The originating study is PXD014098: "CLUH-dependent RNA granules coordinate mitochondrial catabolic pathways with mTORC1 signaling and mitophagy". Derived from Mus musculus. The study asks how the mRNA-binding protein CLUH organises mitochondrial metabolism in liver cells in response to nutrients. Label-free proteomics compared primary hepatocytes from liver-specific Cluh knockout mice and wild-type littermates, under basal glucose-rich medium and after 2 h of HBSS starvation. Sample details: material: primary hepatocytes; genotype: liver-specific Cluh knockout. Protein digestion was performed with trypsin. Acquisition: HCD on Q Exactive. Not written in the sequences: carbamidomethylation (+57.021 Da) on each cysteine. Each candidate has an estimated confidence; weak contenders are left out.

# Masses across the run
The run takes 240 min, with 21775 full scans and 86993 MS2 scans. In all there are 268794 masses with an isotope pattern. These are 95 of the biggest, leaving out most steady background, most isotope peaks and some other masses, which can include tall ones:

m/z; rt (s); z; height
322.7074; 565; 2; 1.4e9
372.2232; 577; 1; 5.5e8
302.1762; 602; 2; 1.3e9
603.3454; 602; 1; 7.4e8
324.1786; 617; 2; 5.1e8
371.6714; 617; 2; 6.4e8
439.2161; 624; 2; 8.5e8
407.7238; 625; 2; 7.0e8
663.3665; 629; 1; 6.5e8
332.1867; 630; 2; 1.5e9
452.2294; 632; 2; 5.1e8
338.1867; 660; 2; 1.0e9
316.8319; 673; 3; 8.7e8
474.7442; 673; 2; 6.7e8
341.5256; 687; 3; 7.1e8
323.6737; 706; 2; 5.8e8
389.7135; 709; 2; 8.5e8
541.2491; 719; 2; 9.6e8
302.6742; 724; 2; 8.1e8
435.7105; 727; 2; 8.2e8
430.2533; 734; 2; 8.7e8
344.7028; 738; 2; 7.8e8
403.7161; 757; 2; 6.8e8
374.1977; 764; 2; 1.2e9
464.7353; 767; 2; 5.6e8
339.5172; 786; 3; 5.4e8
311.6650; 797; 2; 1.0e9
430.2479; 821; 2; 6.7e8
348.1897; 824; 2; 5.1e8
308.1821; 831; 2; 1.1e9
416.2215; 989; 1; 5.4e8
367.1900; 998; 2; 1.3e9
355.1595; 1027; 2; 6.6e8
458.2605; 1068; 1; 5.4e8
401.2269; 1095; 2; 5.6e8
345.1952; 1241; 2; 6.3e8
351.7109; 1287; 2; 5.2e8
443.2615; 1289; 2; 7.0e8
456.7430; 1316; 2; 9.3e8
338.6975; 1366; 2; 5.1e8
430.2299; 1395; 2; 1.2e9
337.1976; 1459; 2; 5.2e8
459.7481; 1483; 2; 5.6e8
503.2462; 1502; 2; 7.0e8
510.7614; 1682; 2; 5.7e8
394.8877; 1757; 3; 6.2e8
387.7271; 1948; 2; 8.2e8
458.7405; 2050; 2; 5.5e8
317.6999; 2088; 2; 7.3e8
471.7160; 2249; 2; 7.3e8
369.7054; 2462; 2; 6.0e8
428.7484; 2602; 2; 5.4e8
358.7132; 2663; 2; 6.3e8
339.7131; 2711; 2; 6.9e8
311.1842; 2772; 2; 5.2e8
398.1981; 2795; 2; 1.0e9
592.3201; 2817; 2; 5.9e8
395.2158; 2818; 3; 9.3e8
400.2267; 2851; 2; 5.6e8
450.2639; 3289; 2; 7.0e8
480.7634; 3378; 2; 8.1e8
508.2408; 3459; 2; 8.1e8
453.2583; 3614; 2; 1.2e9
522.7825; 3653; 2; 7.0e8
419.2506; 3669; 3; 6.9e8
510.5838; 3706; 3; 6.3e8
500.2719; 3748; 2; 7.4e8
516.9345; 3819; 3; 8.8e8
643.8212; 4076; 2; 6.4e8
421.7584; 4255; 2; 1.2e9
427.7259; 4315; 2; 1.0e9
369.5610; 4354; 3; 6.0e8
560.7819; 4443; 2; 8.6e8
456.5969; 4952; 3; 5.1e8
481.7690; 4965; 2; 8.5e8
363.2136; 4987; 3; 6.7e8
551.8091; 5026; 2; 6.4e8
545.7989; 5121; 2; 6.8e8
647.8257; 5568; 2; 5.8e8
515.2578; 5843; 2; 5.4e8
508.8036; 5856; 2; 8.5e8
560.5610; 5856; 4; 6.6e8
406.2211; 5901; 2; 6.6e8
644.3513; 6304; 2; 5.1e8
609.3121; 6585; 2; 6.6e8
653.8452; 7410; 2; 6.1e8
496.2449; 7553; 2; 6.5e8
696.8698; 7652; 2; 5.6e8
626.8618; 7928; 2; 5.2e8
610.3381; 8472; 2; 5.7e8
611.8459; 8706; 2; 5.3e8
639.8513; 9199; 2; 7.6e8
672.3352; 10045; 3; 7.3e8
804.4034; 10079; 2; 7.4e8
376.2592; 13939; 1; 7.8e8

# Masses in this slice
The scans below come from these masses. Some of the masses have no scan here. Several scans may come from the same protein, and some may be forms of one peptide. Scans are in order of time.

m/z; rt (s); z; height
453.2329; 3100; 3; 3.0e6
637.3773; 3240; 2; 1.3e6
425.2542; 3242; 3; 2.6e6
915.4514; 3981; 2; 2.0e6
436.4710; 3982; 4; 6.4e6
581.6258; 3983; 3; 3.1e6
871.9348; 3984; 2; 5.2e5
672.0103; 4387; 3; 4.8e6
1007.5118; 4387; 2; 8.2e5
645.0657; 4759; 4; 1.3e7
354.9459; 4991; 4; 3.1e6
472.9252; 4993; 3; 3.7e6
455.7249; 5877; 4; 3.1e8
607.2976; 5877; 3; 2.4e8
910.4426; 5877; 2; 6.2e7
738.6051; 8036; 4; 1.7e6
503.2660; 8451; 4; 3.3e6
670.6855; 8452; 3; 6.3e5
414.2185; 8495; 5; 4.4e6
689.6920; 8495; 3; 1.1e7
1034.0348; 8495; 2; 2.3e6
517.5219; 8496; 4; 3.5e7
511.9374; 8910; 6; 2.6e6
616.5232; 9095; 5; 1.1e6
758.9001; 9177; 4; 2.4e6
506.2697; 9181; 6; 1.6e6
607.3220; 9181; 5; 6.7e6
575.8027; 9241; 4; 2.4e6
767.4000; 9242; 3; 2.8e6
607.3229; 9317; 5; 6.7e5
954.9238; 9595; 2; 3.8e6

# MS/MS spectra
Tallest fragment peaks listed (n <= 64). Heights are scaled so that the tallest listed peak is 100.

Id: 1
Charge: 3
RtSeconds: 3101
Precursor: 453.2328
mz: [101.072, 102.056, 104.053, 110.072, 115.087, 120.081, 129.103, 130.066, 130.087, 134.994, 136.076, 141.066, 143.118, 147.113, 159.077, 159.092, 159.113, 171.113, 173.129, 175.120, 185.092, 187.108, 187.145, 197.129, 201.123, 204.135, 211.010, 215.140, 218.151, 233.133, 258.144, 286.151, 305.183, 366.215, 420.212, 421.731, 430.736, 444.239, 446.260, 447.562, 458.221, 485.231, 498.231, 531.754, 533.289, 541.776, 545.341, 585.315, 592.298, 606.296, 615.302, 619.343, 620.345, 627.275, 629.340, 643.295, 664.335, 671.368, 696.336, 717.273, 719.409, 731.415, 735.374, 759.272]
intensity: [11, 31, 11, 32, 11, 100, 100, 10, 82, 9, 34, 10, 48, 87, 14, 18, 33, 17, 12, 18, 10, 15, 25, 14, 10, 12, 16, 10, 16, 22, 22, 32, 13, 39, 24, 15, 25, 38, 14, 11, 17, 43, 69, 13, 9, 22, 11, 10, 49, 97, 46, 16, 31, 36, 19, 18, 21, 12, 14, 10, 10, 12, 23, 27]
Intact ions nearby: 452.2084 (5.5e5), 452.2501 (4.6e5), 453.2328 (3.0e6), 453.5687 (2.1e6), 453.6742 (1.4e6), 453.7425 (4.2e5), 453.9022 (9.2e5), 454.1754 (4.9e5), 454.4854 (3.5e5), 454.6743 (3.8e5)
Candidate: REPDEWRLEK (99%)
Peak identities:
imm. E: 102.06
y1-18: 129.10
y1-17: 130.09
y1: 147.11
imm. W: 159.09
y2-18: 258.14
b2: 286.15
y5^2: 366.22
y6-18^2: 421.73
y6^2: 430.74
p-17^3: 447.56
b7^2: 485.23
b4: 498.23
b8^2: 541.78
y4: 545.34
internal-EWRL: 585.32
y9-18^2: 592.30
b9^2: 606.30
b5: 627.28
y5: 731.42

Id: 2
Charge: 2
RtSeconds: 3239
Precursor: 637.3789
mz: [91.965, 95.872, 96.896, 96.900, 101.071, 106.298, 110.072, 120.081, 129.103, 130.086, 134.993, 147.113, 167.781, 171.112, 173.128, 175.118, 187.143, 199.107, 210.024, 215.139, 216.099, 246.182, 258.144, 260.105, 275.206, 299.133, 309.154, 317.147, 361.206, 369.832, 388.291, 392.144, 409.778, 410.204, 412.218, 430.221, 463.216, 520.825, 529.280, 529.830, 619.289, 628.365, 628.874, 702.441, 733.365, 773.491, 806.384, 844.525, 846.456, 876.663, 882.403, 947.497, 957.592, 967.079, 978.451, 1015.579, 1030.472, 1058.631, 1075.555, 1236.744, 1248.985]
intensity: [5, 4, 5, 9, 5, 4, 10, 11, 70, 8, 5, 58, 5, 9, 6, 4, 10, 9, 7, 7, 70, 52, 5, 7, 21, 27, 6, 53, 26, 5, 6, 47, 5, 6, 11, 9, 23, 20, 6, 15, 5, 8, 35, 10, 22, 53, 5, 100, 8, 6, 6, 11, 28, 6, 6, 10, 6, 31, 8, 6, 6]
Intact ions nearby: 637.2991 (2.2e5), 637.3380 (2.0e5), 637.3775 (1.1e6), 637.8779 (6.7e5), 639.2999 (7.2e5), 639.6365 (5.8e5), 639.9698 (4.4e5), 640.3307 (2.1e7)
Candidate: TNTLAAQSVIKK (99%)
Peak identities:
imm. Q: 101.07
y1-18: 129.10
y1-17: 130.09
y1: 147.11
internal-TL-28: 187.14
internal-TL: 215.14
b2: 216.10
y2: 275.21
b3-18: 299.13
b3: 317.15
y3: 388.29
b4-18: 412.22
b4: 430.22
y10-18^2: 520.83
y10^2: 529.83
p-18^2: 628.37
p-17^2: 628.87
y6: 702.44
y7: 773.49
y8: 844.53
y9: 957.59

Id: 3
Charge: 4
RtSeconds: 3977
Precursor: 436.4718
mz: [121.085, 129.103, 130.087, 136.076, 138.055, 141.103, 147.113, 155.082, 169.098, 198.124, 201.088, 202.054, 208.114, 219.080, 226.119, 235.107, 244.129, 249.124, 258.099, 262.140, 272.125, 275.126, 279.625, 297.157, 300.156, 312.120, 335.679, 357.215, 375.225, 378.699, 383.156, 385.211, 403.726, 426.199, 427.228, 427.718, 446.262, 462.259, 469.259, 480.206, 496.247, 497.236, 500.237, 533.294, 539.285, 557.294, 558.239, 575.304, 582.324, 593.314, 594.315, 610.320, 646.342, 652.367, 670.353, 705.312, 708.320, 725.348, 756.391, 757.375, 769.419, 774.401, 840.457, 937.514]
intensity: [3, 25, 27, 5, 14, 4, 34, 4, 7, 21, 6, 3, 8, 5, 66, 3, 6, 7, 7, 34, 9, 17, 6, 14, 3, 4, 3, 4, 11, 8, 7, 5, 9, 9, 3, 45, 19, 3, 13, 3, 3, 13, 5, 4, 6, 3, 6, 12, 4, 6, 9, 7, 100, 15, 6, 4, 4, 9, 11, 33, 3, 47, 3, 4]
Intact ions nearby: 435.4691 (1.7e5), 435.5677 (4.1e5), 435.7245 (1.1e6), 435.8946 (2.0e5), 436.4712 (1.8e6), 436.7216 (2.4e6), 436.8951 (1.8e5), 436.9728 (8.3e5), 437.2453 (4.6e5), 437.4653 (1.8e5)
Candidate: HHPADFTPAVHASLDK (99%)
Peak identities:
y1-18: 129.10
y1-17: 130.09
y1: 147.11
y2-18: 244.13
y2: 262.14
b2: 275.13
b5^2: 279.63
y6^2: 335.68
y3-18: 357.22
y3: 375.23
y7^2: 385.21
y4: 462.26
y9^2: 469.26
y5: 533.29
b5: 558.24
y11^2: 593.31
y6: 670.35
b6: 705.31
y7: 769.42
y8: 840.46
y9: 937.51

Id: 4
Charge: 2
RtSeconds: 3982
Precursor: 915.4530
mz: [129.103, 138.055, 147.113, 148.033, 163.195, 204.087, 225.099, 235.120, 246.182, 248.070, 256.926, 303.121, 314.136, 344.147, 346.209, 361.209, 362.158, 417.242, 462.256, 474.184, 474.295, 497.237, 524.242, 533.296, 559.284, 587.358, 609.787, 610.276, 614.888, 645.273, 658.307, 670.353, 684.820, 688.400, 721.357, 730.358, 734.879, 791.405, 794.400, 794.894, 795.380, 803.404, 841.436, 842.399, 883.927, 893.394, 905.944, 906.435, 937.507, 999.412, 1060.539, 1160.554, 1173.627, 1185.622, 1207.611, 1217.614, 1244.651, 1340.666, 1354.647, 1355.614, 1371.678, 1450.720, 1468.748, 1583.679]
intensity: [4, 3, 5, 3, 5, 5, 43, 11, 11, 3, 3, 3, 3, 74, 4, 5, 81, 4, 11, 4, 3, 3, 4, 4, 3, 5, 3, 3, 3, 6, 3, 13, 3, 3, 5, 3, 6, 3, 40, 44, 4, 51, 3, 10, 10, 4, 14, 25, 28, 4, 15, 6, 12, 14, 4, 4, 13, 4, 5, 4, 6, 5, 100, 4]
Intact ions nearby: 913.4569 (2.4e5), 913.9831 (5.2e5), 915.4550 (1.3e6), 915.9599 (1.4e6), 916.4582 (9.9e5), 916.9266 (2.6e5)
Relative to scan 3, the neutral mass is about 87.03 Da heavier. Shared peaks include that scan's y1, y4, y5, y6 and y9. Shifted by that mass: scan 3's b2 to 362.16 (b3 here), b5 to 645.27 (b6 here).
Candidate: SHHPADFTPAVHASLDK (99%)
Peak identities:
y1-18: 129.10
y1: 147.11
b2: 225.10
internal-HP: 235.12
b3-18: 344.15
b3: 362.16
y4: 462.26
y5: 533.30
b6: 645.27
y6: 670.35
b13^2: 684.82
y14^2: 734.88
y15-18^2: 794.40
y15-17^2: 794.89
y15^2: 803.40
b16^2: 842.40
b8: 893.39
p-18^2: 906.44
y9: 937.51
b11: 1160.55
y11: 1185.62
y13-17: 1354.65
y13: 1371.68
y14-18: 1450.72
y14: 1468.75

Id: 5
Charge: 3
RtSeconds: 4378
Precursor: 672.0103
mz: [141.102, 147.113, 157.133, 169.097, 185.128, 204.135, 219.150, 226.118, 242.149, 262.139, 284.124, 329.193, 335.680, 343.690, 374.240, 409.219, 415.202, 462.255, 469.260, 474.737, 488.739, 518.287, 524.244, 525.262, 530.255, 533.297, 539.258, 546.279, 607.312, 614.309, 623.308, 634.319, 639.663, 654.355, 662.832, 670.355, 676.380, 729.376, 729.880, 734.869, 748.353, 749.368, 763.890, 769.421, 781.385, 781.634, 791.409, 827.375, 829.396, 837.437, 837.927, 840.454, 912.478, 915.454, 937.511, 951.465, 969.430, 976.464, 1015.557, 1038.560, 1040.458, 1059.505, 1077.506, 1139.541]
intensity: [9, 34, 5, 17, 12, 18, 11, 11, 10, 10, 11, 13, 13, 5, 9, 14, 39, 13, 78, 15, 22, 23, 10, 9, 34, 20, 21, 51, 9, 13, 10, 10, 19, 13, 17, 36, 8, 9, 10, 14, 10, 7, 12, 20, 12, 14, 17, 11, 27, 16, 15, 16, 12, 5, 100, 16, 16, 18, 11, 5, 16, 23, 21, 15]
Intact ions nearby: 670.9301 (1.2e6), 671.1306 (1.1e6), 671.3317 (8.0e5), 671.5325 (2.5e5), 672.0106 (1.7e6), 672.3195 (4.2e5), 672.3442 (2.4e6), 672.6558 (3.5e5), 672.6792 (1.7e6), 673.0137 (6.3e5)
Relative to scan 4, this peptide measures about 184.12 Da heavier. Recurring here: scan 4's y1, y4, y5, y6, y9 and y14^2. Moved by the same mass: scan 4's b2 to 409.22 (b4 here), b3 to 546.28 (b5 here), b6 to 829.40 (b8 here), b8 to 1077.51 (b10 here).
Candidate: LASHHPADFTPAVHASLDK (99%)
Peak identities:
internal-PA-28: 141.10
y1: 147.11
a2: 157.13
internal-PA: 169.10
b2: 185.13
y2: 262.14
internal-PAD: 284.12
y6^2: 335.68
b4: 409.22
b8^2: 415.20
y4: 462.26
y9^2: 469.26
b9^2: 488.74
a5: 518.29
b10-18^2: 530.26
y5: 533.30
b10^2: 539.26
b5: 546.28
b12-18^2: 614.31
b12^2: 623.31
y18^3: 634.32
y6: 670.36
y14^2: 734.87
y7: 769.42
b8: 829.40
y8: 840.45
y17^2: 915.45
y9: 937.51
b9: 976.46
y10: 1038.56
b10-18: 1059.51
b10: 1077.51

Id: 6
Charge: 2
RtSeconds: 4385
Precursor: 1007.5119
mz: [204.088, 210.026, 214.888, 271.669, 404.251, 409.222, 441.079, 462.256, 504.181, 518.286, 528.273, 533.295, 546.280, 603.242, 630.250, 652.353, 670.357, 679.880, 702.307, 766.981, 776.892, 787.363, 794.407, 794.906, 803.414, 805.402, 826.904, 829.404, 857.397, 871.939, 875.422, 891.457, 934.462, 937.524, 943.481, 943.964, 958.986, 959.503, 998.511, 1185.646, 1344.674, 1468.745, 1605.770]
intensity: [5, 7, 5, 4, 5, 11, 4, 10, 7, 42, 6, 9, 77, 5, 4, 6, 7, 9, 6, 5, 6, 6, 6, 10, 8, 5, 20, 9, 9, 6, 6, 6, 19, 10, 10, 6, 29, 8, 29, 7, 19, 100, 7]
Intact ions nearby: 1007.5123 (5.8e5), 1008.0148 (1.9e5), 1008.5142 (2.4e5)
Same neutral mass as scan 5, in a different charge state and at about the same time. Recurring here: scan 5's b4, b5, b8, y4, y5, y6 and y9.
Candidate: LASHHPADFTPAVHASLDK (99%)
Peak identities:
b4: 409.22
y4: 462.26
a5: 518.29
b5-18: 528.27
y5: 533.30
b5: 546.28
y6-18: 652.35
y6: 670.36
b15^2: 776.89
y15-18^2: 794.41
y15-17^2: 794.91
y15^2: 803.41
b8: 829.40
y16^2: 871.94
b18^2: 934.46
y9: 937.52
p-18^2: 998.51
y11: 1185.65
b13: 1344.67
y14: 1468.75

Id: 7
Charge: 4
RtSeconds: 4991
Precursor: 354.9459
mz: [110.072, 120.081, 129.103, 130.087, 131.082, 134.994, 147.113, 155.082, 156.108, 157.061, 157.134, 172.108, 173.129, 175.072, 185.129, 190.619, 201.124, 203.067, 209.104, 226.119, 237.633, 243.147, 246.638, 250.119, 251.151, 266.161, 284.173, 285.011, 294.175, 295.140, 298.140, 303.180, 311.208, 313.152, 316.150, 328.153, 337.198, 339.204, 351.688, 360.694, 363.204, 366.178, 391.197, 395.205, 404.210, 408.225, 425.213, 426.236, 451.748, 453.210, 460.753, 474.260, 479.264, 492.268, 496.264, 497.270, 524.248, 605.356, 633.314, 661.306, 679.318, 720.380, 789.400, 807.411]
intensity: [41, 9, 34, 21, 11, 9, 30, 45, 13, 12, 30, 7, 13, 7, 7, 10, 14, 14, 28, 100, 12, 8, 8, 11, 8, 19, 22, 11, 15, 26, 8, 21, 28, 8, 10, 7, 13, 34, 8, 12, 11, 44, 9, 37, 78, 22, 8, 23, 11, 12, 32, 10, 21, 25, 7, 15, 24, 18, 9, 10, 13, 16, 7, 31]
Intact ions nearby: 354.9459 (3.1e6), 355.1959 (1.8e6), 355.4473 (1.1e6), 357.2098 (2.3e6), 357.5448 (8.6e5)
Candidate: PGALSALSDLHAHK (99%)
Peak identities:
imm. H: 110.07
y1-18: 129.10
y1-17: 130.09
y1: 147.11
b2: 155.08
internal-AL-28: 157.13
internal-LS-28: 173.13
internal-SD-28: 175.07
internal-AL: 185.13
internal-LS: 201.12
internal-SD: 203.07
internal-HA: 209.10
b3: 226.12
y4^2: 246.64
internal-LH: 251.15
y2-18: 266.16
y2: 284.17
internal-LSD-18: 298.14
y5^2: 303.18
a4: 311.21
internal-LSD: 316.15
y3-18: 337.20
b4: 339.20
y6-18^2: 351.69
y6^2: 360.69
internal-DLH: 366.18
y7-18^2: 395.21
y7^2: 404.21
b5-18: 408.23
b5: 426.24
y8-18^2: 451.75
internal-SDLH: 453.21
y8^2: 460.75
y4-18: 474.26
b6-18: 479.26
y4: 492.27
b6: 497.27
y5: 605.36
y6: 720.38
y7-18: 789.40
y7: 807.41

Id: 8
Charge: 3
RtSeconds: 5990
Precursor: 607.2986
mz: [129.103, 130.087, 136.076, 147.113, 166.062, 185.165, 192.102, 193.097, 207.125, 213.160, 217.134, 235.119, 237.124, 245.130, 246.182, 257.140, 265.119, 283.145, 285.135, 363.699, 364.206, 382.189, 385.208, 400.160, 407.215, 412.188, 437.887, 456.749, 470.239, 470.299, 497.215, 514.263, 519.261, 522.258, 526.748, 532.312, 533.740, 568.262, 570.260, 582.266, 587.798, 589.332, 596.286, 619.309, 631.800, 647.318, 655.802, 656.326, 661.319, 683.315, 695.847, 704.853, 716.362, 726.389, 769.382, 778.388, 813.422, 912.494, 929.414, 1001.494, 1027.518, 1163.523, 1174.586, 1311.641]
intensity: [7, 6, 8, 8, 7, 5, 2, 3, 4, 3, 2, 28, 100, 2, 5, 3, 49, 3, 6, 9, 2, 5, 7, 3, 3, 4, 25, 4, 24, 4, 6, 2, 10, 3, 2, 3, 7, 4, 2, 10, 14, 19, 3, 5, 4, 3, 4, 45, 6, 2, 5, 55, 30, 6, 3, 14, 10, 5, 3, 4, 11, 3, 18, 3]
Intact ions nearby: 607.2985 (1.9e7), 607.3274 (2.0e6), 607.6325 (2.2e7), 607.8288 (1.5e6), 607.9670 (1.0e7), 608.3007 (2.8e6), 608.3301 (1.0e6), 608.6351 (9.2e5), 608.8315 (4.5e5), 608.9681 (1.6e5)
Candidate: TYFPHFDVSHGSAQVK (99%)
Peak identities:
y1-18: 129.10
y1-17: 130.09
imm. Y: 136.08
y1: 147.11
internal-PH-28: 207.13
internal-FP-28: 217.13
internal-PH: 235.12
a2: 237.12
internal-FP: 245.13
y2: 246.18
internal-HF-28: 257.14
b2: 265.12
internal-HF: 285.14
y7^2: 363.70
internal-FPH: 382.19
internal-HFD: 400.16
y8^2: 407.22
b3: 412.19
y9^2: 456.75
y13^3: 470.24
internal-PHFD: 497.22
y10^2: 514.26
y14^3: 519.26
y5: 532.31
y11^2: 587.80
y6: 589.33
internal-PHFDV: 596.29
y12-18^2: 647.32
y12^2: 656.33
internal-PHFDVS: 683.32
y13-18^2: 695.85
y13^2: 704.85
y7: 726.39
y14-18^2: 769.38
y14^2: 778.39
y8: 813.42
y9: 912.49
y10: 1027.52
y11: 1174.59
y12: 1311.64

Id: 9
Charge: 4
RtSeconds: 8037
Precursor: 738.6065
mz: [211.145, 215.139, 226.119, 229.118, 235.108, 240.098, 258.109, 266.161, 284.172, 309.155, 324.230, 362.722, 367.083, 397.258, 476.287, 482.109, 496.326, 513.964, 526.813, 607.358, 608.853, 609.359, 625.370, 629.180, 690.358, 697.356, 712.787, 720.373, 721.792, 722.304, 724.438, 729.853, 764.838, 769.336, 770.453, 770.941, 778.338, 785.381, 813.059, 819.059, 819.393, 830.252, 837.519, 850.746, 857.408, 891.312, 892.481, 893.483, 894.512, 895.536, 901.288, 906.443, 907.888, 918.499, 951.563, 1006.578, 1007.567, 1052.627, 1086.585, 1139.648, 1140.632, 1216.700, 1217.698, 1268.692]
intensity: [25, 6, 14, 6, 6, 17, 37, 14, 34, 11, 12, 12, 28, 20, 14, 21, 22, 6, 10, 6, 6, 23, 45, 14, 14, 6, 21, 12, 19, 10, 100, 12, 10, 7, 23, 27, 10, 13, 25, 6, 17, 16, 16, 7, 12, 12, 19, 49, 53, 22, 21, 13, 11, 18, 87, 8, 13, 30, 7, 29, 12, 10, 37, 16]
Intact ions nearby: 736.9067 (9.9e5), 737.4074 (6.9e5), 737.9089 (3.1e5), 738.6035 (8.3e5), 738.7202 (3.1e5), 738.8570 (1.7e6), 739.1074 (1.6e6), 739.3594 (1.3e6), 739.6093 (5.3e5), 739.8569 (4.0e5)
Candidate: no reliable match

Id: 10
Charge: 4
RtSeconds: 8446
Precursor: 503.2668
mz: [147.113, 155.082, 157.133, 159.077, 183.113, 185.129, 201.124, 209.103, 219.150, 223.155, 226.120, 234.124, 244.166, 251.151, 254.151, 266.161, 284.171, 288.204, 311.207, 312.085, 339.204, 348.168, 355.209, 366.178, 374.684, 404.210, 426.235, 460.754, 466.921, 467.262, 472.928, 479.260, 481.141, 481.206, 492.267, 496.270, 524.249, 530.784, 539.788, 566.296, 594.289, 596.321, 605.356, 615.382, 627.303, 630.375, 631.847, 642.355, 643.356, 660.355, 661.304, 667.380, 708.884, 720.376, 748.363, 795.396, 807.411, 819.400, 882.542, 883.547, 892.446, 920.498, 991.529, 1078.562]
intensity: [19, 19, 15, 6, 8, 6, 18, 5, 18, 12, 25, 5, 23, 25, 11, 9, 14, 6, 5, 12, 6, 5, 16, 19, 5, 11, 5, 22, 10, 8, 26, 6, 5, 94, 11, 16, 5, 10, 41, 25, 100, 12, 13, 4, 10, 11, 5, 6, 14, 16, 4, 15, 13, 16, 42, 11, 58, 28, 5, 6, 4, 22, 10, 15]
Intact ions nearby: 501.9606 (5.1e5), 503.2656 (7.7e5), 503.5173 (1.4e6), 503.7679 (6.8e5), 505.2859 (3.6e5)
Relative to scan 7, the neutral mass is about 593.28 Da heavier. The peaks in common include that scan's y1, y2, y4, y5, y6, y7, y7^2 and y8^2. Shifted by that mass: scan 7's b2 to 748.36 (b7 here), b3 to 819.40 (b8 here).
Candidate: HLDDLPGALSALSDLHAHK (99%)
Peak identities:
y1: 147.11
internal-PG: 155.08
internal-AL-28: 157.13
internal-SA: 159.08
internal-LS-18: 183.11
internal-AL: 185.13
internal-LS: 201.12
internal-HA: 209.10
a2: 223.16
internal-PGA: 226.12
b2: 251.15
y2-18: 266.16
y2: 284.17
internal-LPGA: 339.20
b3-18: 348.17
y3: 355.21
b3: 366.18
b7^2: 374.68
y7^2: 404.21
internal-PGALS: 426.24
y8^2: 460.75
y14^3: 472.93
b4: 481.21
y4: 492.27
y9^2: 496.27
y10-18^2: 530.78
y10^2: 539.79
a5: 566.30
b5: 594.29
y11^2: 596.32
y5: 605.36
y12^2: 631.85
y13^2: 660.36
y14^2: 708.88
y6: 720.38
b7: 748.36
y7: 807.41
b8: 819.40
y8: 920.50
y9: 991.53
y10: 1078.56

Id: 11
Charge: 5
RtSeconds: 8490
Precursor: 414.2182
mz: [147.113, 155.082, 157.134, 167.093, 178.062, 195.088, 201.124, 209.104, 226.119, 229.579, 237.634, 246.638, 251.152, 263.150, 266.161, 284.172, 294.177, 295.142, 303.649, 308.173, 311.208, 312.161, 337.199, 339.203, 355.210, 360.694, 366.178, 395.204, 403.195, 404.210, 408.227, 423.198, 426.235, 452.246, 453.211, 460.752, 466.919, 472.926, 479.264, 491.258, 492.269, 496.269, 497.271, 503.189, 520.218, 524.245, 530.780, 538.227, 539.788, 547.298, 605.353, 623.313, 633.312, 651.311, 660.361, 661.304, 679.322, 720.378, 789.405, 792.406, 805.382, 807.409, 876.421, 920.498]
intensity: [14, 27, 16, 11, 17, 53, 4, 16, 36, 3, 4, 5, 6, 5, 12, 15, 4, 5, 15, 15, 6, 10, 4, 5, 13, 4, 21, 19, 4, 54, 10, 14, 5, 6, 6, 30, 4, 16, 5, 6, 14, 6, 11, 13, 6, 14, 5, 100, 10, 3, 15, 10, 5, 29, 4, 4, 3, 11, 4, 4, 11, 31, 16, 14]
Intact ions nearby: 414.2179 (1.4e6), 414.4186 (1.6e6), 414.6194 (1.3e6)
Against scan 10, this peptide measures about 57.02 Da heavier. Recurring here: scan 10's y7, y7^2, y8, y8^2, y9^2, y10^2, y13^2 and y14^3. Moved by the same mass: scan 10's b2 to 308.17 (b3 here), b3 to 423.20 (b4 here), b4 to 538.23 (b5 here), b5 to 651.31 (b6 here), b7 to 805.38 (b8 here).
Candidate: GHLDDLPGALSALSDLHAHK (99%)
Peak identities:
y1: 147.11
internal-PG: 155.08
a2: 167.09
b2: 195.09
internal-LS: 201.12
internal-HA: 209.10
internal-PGA: 226.12
y4^2: 246.64
internal-HL: 251.15
y2-18: 266.16
y2: 284.17
b3: 308.17
y3-18: 337.20
internal-LPGA: 339.20
y3: 355.21
y6^2: 360.69
internal-HLD: 366.18
y7-18^2: 395.20
b8^2: 403.20
y7^2: 404.21
b4: 423.20
internal-PGALS: 426.24
internal-SDLH: 453.21
y8^2: 460.75
y14^3: 472.93
y4: 492.27
y9^2: 496.27
internal-PGALSA: 497.27
b5-18: 520.22
y10-18^2: 530.78
b5: 538.23
y10^2: 539.79
y5: 605.35
a6: 623.31
b6: 651.31
y13^2: 660.36
y6: 720.38
y7-18: 789.41
b8: 805.38
y7: 807.41
b9: 876.42
y8: 920.50

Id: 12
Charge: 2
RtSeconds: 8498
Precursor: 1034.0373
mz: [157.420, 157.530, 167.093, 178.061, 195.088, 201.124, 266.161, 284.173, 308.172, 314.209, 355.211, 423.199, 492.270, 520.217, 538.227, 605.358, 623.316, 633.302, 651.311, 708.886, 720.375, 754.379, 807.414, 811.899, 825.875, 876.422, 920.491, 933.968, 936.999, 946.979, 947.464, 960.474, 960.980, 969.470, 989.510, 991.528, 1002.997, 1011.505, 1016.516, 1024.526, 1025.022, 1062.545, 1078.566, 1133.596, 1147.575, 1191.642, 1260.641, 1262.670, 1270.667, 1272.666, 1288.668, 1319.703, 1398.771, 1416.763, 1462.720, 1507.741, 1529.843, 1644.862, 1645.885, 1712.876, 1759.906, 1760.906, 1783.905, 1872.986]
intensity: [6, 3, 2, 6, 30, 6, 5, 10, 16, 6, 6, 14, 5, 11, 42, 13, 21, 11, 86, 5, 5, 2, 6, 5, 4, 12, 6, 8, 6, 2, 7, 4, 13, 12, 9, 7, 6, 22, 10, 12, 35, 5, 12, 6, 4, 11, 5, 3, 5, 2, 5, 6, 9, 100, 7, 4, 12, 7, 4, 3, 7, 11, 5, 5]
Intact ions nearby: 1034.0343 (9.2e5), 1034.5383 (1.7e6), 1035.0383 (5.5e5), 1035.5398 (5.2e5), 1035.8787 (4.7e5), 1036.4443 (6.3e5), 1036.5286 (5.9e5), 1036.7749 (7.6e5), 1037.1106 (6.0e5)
The same neutral mass as scan 11, in a different charge state and at about the same time. Shared peaks include scan 11's b9, y2, y3, y4, y5, y6, y7 and y8.
Candidate: GHLDDLPGALSALSDLHAHK (99%)
Peak identities:
a2: 167.09
b2: 195.09
internal-LS: 201.12
y2-18: 266.16
y2: 284.17
b3: 308.17
y3: 355.21
b4: 423.20
y4: 492.27
b5-18: 520.22
b5: 538.23
y5: 605.36
a6: 623.32
b6-18: 633.30
b6: 651.31
y14^2: 708.89
y6: 720.38
y7: 807.41
b9: 876.42
y8: 920.49
y18^2: 937.00
b19^2: 960.98
b10: 989.51
y9: 991.53
p-18^2: 1025.02
y10: 1078.57
b12: 1147.58
y11: 1191.64
y12: 1262.67
y13: 1319.70
y14-18: 1398.77
y14: 1416.76
b15: 1462.72
y15: 1529.84
y16: 1644.86
b17: 1712.88
y17: 1759.91
y17 iso1: 1760.91
b18: 1783.91
y18: 1872.99

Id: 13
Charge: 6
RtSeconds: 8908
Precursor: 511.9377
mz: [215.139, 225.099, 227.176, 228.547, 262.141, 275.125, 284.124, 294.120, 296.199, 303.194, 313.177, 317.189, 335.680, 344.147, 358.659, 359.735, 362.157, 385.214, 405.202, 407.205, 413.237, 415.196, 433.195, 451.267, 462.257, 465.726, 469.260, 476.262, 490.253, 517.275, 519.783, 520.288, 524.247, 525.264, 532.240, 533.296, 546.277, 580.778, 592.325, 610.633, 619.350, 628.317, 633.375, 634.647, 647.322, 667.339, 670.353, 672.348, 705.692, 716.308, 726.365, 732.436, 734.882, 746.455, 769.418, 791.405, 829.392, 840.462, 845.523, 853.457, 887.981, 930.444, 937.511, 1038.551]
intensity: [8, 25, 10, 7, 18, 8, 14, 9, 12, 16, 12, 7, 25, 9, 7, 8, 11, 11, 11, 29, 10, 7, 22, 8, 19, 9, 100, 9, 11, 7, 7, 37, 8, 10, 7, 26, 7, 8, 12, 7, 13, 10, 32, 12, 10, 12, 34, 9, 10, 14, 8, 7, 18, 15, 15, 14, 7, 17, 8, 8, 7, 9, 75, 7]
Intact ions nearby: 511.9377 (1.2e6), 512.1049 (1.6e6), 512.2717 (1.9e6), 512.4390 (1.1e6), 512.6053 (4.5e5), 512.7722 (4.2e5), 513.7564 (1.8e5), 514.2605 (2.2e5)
Candidate: unassigned

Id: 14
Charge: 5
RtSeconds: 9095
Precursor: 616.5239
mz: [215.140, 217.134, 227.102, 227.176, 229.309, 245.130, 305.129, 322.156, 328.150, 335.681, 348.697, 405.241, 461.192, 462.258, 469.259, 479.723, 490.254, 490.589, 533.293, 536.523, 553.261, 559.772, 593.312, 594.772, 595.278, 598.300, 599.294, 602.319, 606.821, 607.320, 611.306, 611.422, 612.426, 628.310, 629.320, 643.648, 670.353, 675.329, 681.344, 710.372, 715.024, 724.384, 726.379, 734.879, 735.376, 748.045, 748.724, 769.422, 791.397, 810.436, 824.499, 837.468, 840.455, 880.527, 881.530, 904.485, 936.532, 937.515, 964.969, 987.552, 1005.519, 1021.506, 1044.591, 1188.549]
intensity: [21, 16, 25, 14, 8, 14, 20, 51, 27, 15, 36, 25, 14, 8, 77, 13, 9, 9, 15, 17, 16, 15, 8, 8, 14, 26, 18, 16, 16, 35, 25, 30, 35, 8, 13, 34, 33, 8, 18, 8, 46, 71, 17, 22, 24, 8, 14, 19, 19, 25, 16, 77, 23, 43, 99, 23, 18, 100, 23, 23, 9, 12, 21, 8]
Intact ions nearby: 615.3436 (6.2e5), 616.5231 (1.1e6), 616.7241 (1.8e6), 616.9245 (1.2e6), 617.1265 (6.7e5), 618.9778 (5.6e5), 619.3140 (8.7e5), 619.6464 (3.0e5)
Compared with scan 6, the neutral mass is about 1064.57 Da heavier. Recurring here: that scan's y4, y5, y6 and y9.
Candidate: LLSHCLLVTLAS[+27.9949]HHPADFTPAVHASLDK (80%)
Peak identities:
internal-TL: 215.14
b4-18^2: 217.13
b2: 227.18
y6^2: 335.68
internal-AS[+27.9949]HH: 461.19
y4: 462.26
y9^2: 469.26
y14^3: 490.25
y14^3 iso1: 490.59
y5: 533.29
y11^2: 593.31
b5: 611.31
y18^3: 643.65
y6: 670.35
y19^3: 681.34
y20^3: 715.02
b6: 724.38
y14^2: 734.88
y14^2 iso1: 735.38
y21^3: 748.05
y7: 769.42
b7: 837.47
y8: 840.46
b8: 936.53
y9: 937.52
y18^2: 964.97
y19^2: 1021.51

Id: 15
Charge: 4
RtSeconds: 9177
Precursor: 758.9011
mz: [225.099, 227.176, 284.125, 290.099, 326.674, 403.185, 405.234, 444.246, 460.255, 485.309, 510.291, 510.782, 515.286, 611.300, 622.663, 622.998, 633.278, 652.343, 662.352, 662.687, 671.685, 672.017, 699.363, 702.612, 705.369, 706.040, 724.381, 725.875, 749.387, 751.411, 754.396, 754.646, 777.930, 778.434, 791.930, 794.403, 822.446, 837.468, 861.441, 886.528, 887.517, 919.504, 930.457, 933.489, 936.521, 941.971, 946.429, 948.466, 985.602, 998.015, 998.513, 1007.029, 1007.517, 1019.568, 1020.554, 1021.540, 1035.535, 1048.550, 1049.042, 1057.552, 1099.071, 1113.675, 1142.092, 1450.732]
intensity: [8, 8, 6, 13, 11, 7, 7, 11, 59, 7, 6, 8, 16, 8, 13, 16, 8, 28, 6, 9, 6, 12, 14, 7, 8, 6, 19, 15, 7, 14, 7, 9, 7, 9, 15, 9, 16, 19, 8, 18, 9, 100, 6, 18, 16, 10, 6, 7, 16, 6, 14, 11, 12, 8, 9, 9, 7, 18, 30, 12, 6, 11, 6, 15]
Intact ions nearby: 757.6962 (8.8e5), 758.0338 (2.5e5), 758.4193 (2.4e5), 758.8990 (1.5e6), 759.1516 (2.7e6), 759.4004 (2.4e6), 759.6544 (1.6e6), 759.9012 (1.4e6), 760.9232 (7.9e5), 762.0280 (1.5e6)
Candidate: LLSHCLLVTLASHHPADFTPAVHASLD[-18.0106]K (65%); else LLSHCLLVTLASHHPADFTPAVHAS[-18.0106]LDK (25%)
Peak identities under the best match:
internal-SH: 225.10
b2: 227.18
internal-PAD: 284.13
y6^2: 326.67
y4: 444.25
y9^2: 460.26
b9-18^2: 510.29
y10^2: 510.78
y5: 515.29
b5: 611.30
b17^3: 622.66
b17^3 iso1: 623.00
y6: 652.34
b18^3: 671.69
b18^3 iso1: 672.02
b19^3: 705.37
b6: 724.38
y14^2: 725.88
y7: 751.41
p-18^4: 754.40
p-17^4: 754.65
b14^2: 791.93
y15^2: 794.40
y8: 822.45
b7: 837.47
y24^3: 861.44
y9: 919.50
b17^2: 933.49
b8: 936.52
y18^2: 941.97
b18-18^2: 998.02
y19^2: 998.51
b18^2: 1007.03
b9-18: 1019.57
y10: 1020.55
b19-18^2: 1048.55
y20^2: 1049.04
b19^2: 1057.55
y14: 1450.73

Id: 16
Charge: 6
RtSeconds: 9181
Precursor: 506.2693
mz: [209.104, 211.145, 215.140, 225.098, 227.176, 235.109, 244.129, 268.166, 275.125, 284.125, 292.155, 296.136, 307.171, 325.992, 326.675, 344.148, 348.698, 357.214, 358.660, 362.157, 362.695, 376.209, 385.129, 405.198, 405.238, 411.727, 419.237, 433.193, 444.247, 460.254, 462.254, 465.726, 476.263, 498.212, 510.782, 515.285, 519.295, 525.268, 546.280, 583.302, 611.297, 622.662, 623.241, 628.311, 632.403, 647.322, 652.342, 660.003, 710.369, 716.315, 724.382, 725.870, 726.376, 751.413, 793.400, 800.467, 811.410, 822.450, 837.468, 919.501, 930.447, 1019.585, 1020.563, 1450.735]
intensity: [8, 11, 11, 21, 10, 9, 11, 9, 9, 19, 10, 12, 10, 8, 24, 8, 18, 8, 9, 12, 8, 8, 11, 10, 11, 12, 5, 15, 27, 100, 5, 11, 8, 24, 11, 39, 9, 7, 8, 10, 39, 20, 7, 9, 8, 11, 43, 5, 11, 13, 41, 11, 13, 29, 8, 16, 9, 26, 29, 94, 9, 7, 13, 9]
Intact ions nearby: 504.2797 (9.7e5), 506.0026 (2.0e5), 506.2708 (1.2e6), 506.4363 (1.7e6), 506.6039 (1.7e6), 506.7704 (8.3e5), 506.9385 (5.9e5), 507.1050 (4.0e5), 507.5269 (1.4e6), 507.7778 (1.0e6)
Candidate: LLSHCLLVTLASHHPADFTPAVHASLD[-18.0106]K (85%)
Peak identities:
internal-HA: 209.10
internal-TL: 215.14
internal-SH: 225.10
b2: 227.18
y2: 244.13
internal-PAV: 268.17
internal-HH: 275.13
internal-PAD: 284.13
internal-ASH: 296.14
y9^3: 307.17
y6^2: 326.68
internal-SHH-18: 344.15
y3: 357.21
internal-SHH: 362.16
b6^2: 362.70
y7^2: 376.21
internal-SHC: 385.13
y8^2: 411.73
b7^2: 419.24
internal-ASHH: 433.19
y4: 444.25
y9^2: 460.25
internal-PAVHA: 476.26
internal-LSHC: 498.21
y10^2: 510.78
y5: 515.29
b9^2: 519.30
a5: 583.30
b5: 611.30
b17^3: 622.66
y18^3: 628.31
y6: 652.34
b6: 724.38
y14^2: 725.87
y14^2 iso1: 726.38
y7: 751.41
y8: 822.45
b7: 837.47
y9: 919.50
y14: 1450.74

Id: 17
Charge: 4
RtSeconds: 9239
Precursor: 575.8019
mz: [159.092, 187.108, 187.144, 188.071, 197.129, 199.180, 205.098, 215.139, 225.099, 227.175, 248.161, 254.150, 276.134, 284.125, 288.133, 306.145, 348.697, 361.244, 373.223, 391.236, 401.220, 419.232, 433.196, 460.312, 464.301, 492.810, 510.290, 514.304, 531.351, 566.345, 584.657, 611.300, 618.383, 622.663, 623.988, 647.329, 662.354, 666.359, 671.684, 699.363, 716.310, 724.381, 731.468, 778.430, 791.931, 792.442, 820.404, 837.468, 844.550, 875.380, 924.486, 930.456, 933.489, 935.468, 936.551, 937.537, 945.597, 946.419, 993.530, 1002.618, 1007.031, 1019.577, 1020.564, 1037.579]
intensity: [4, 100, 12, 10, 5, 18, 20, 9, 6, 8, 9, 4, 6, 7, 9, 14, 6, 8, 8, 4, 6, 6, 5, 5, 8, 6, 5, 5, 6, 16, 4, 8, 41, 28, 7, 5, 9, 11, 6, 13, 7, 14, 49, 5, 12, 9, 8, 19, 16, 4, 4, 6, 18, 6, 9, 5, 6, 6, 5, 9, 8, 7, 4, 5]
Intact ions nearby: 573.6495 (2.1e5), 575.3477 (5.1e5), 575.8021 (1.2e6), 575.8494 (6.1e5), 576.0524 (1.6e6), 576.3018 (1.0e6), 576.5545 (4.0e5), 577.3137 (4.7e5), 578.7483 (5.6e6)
Compared with scan 16, the neutral mass is about 732.39 Da lighter. Recurring here: that scan's b2, b5, b6, b7, b7^2 and b17^3. Shifted by that mass: that scan's y9 to 187.11 (y2 here).
Candidate: LLSHCLLVTLASHHPADFTPA (99%)
Peak identities:
y2: 187.11
a2: 199.18
b2: 227.18
internal-PAD: 284.13
b7^2: 419.23
internal-ASHH: 433.20
b9-18^2: 510.29
b5: 611.30
b17^3: 622.66
b18^3: 671.68
b6: 724.38
b14^2: 791.93
b7: 837.47
b17-18^2: 924.49
b17^2: 933.49
b18^2: 1007.03
b9-18: 1019.58
b9: 1037.58

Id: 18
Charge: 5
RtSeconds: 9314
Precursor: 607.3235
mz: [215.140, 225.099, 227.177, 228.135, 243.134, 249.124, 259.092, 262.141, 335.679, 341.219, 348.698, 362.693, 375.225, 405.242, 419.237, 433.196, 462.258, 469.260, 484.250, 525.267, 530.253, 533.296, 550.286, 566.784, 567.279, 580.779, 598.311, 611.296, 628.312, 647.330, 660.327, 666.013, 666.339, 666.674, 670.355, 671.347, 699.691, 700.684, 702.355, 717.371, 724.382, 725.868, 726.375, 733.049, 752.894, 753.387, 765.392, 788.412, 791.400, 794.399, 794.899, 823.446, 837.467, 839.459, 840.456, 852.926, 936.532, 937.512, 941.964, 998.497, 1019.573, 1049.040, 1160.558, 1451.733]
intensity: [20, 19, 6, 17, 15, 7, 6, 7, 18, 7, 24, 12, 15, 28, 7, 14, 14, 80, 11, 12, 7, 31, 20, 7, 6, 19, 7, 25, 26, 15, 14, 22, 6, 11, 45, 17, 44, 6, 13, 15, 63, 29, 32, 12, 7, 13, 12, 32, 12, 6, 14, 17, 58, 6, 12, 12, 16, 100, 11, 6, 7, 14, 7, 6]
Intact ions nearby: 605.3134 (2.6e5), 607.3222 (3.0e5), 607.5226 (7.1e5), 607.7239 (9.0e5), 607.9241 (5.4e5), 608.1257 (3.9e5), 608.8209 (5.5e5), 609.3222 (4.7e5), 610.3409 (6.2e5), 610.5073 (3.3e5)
The same neutral mass as scan 16, at another charge, but 2 min later. A modification may sit on another residue here, which would move the fragments between the two sites. Shared peaks include that scan's b2, b5, b6, b6^2, b7, b7^2, y14^2 and y18^3.
Candidate: LLSHCLLVTLASHHPAD[-18.0106]FTPAVHASLDK (65%); else LLSHCLLVTLASHHPADFT[-18.0106]PAVHASLDK (20%)
Peak identities under the best match:
internal-TL: 215.14
internal-SH: 225.10
b2: 227.18
internal-FT: 249.12
y2: 262.14
y6^2: 335.68
b6^2: 362.69
y3: 375.23
b7^2: 419.24
internal-ASHH: 433.20
y4: 462.26
y9^2: 469.26
y14^3: 484.25
y5: 533.30
b5: 611.30
y18^3: 628.31
y19^3: 666.01
y6: 670.36
y20^3: 699.69
b6: 724.38
y14^2: 725.87
y14^2 iso1: 726.38
b22^3: 788.41
y15^2: 794.40
b7: 837.47
y8: 840.46
b8: 936.53
y9: 937.51
y18^2: 941.96
y19^2: 998.50
b9-18: 1019.57
y20^2: 1049.04
y27-17^2: 1451.73

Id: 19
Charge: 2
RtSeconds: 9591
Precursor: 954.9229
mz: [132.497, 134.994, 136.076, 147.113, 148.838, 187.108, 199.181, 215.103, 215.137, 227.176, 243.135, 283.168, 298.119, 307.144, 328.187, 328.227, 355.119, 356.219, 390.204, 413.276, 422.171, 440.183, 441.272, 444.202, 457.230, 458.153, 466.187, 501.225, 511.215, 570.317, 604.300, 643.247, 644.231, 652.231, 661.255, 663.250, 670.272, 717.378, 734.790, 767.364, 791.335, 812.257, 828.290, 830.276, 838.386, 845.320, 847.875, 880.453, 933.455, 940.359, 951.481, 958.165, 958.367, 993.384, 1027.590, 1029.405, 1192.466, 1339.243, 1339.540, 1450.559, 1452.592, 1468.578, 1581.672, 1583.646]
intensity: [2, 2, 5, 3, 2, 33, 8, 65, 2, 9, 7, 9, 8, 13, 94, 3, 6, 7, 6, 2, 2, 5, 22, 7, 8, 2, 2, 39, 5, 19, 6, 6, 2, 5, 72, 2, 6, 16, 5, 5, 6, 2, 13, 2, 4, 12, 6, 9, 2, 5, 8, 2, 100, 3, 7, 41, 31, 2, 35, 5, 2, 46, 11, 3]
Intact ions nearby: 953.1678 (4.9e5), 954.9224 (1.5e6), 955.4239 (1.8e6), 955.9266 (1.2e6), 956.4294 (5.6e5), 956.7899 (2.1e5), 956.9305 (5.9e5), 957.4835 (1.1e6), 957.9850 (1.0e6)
Candidate: unidentified

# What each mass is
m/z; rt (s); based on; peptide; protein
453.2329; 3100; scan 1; REPDEWRLEK; Use1
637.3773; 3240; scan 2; TNTLAAQSVIKK; Use1
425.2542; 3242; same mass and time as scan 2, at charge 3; TNTLAAQSVIKK; Use1
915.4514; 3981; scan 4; SHHPADFTPAVHASLDK; Hba (or a close relative)
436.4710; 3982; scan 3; HHPADFTPAVHASLDK; Hba (or a close relative)
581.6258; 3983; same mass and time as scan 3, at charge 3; HHPADFTPAVHASLDK; Hba (or a close relative)
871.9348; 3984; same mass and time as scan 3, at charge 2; HHPADFTPAVHASLDK; Hba (or a close relative)
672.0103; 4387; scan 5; LASHHPADFTPAVHASLDK; Hba (or a close relative)
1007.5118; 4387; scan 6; LASHHPADFTPAVHASLDK; Hba (or a close relative)
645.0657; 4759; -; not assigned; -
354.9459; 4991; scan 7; PGALSALSDLHAHK; Hba (or a close relative)
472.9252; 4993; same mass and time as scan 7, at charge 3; PGALSALSDLHAHK; Hba (or a close relative)
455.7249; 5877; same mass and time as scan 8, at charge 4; TYFPHFDVSHGSAQVK; Hba (or a close relative)
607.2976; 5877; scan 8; TYFPHFDVSHGSAQVK; Hba (or a close relative)
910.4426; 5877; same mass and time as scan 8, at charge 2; TYFPHFDVSHGSAQVK; Hba (or a close relative)
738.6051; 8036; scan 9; not assigned; -
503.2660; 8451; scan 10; HLDDLPGALSALSDLHAHK; Hba (or a close relative)
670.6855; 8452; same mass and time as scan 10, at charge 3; HLDDLPGALSALSDLHAHK; Hba (or a close relative)
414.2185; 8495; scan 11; GHLDDLPGALSALSDLHAHK; Hba (or a close relative)
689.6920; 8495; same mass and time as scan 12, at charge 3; GHLDDLPGALSALSDLHAHK; Hba (or a close relative)
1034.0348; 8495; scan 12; GHLDDLPGALSALSDLHAHK; Hba (or a close relative)
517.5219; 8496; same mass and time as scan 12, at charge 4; GHLDDLPGALSALSDLHAHK; Hba (or a close relative)
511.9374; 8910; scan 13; not assigned; -
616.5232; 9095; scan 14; LLSHCLLVTLAS[+27.9949]HHPADFTPAVHASLDK (uncertain); Hba (or a close relative), if the peptide is right
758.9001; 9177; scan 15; LLSHCLLVTLASHHPADFTPAVHASLD[-18.0106]K (site uncertain); Hba (or a close relative)
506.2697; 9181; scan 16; LLSHCLLVTLASHHPADFTPAVHASLD[-18.0106]K; Hba (or a close relative)
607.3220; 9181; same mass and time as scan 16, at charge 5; LLSHCLLVTLASHHPADFTPAVHASLD[-18.0106]K; Hba (or a close relative)
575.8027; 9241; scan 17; LLSHCLLVTLASHHPADFTPA; Hba (or a close relative)
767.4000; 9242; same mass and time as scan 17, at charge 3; LLSHCLLVTLASHHPADFTPA; Hba (or a close relative)
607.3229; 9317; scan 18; LLSHCLLVTLASHHPAD[-18.0106]FTPAVHASLDK (site uncertain); Hba (or a close relative)
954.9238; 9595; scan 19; not assigned; -

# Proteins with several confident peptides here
- Scans 1 and 2: 2 peptides of Vesicle transport protein USE1 (Use1, Q9CQ56). These scans cover residues 36-45 and 196-207 of its 270 residues.
- Scans 3, 4, 5, 6, 7, 8, 10, 11, 12, 15, 16, 17 and 18: 9 peptides of Hemoglobin subunit alpha (Hba, P01942). These scans cover residues 42-57, 72-91 and 101-128 of its 142 residues. Scan 14 may belong here too.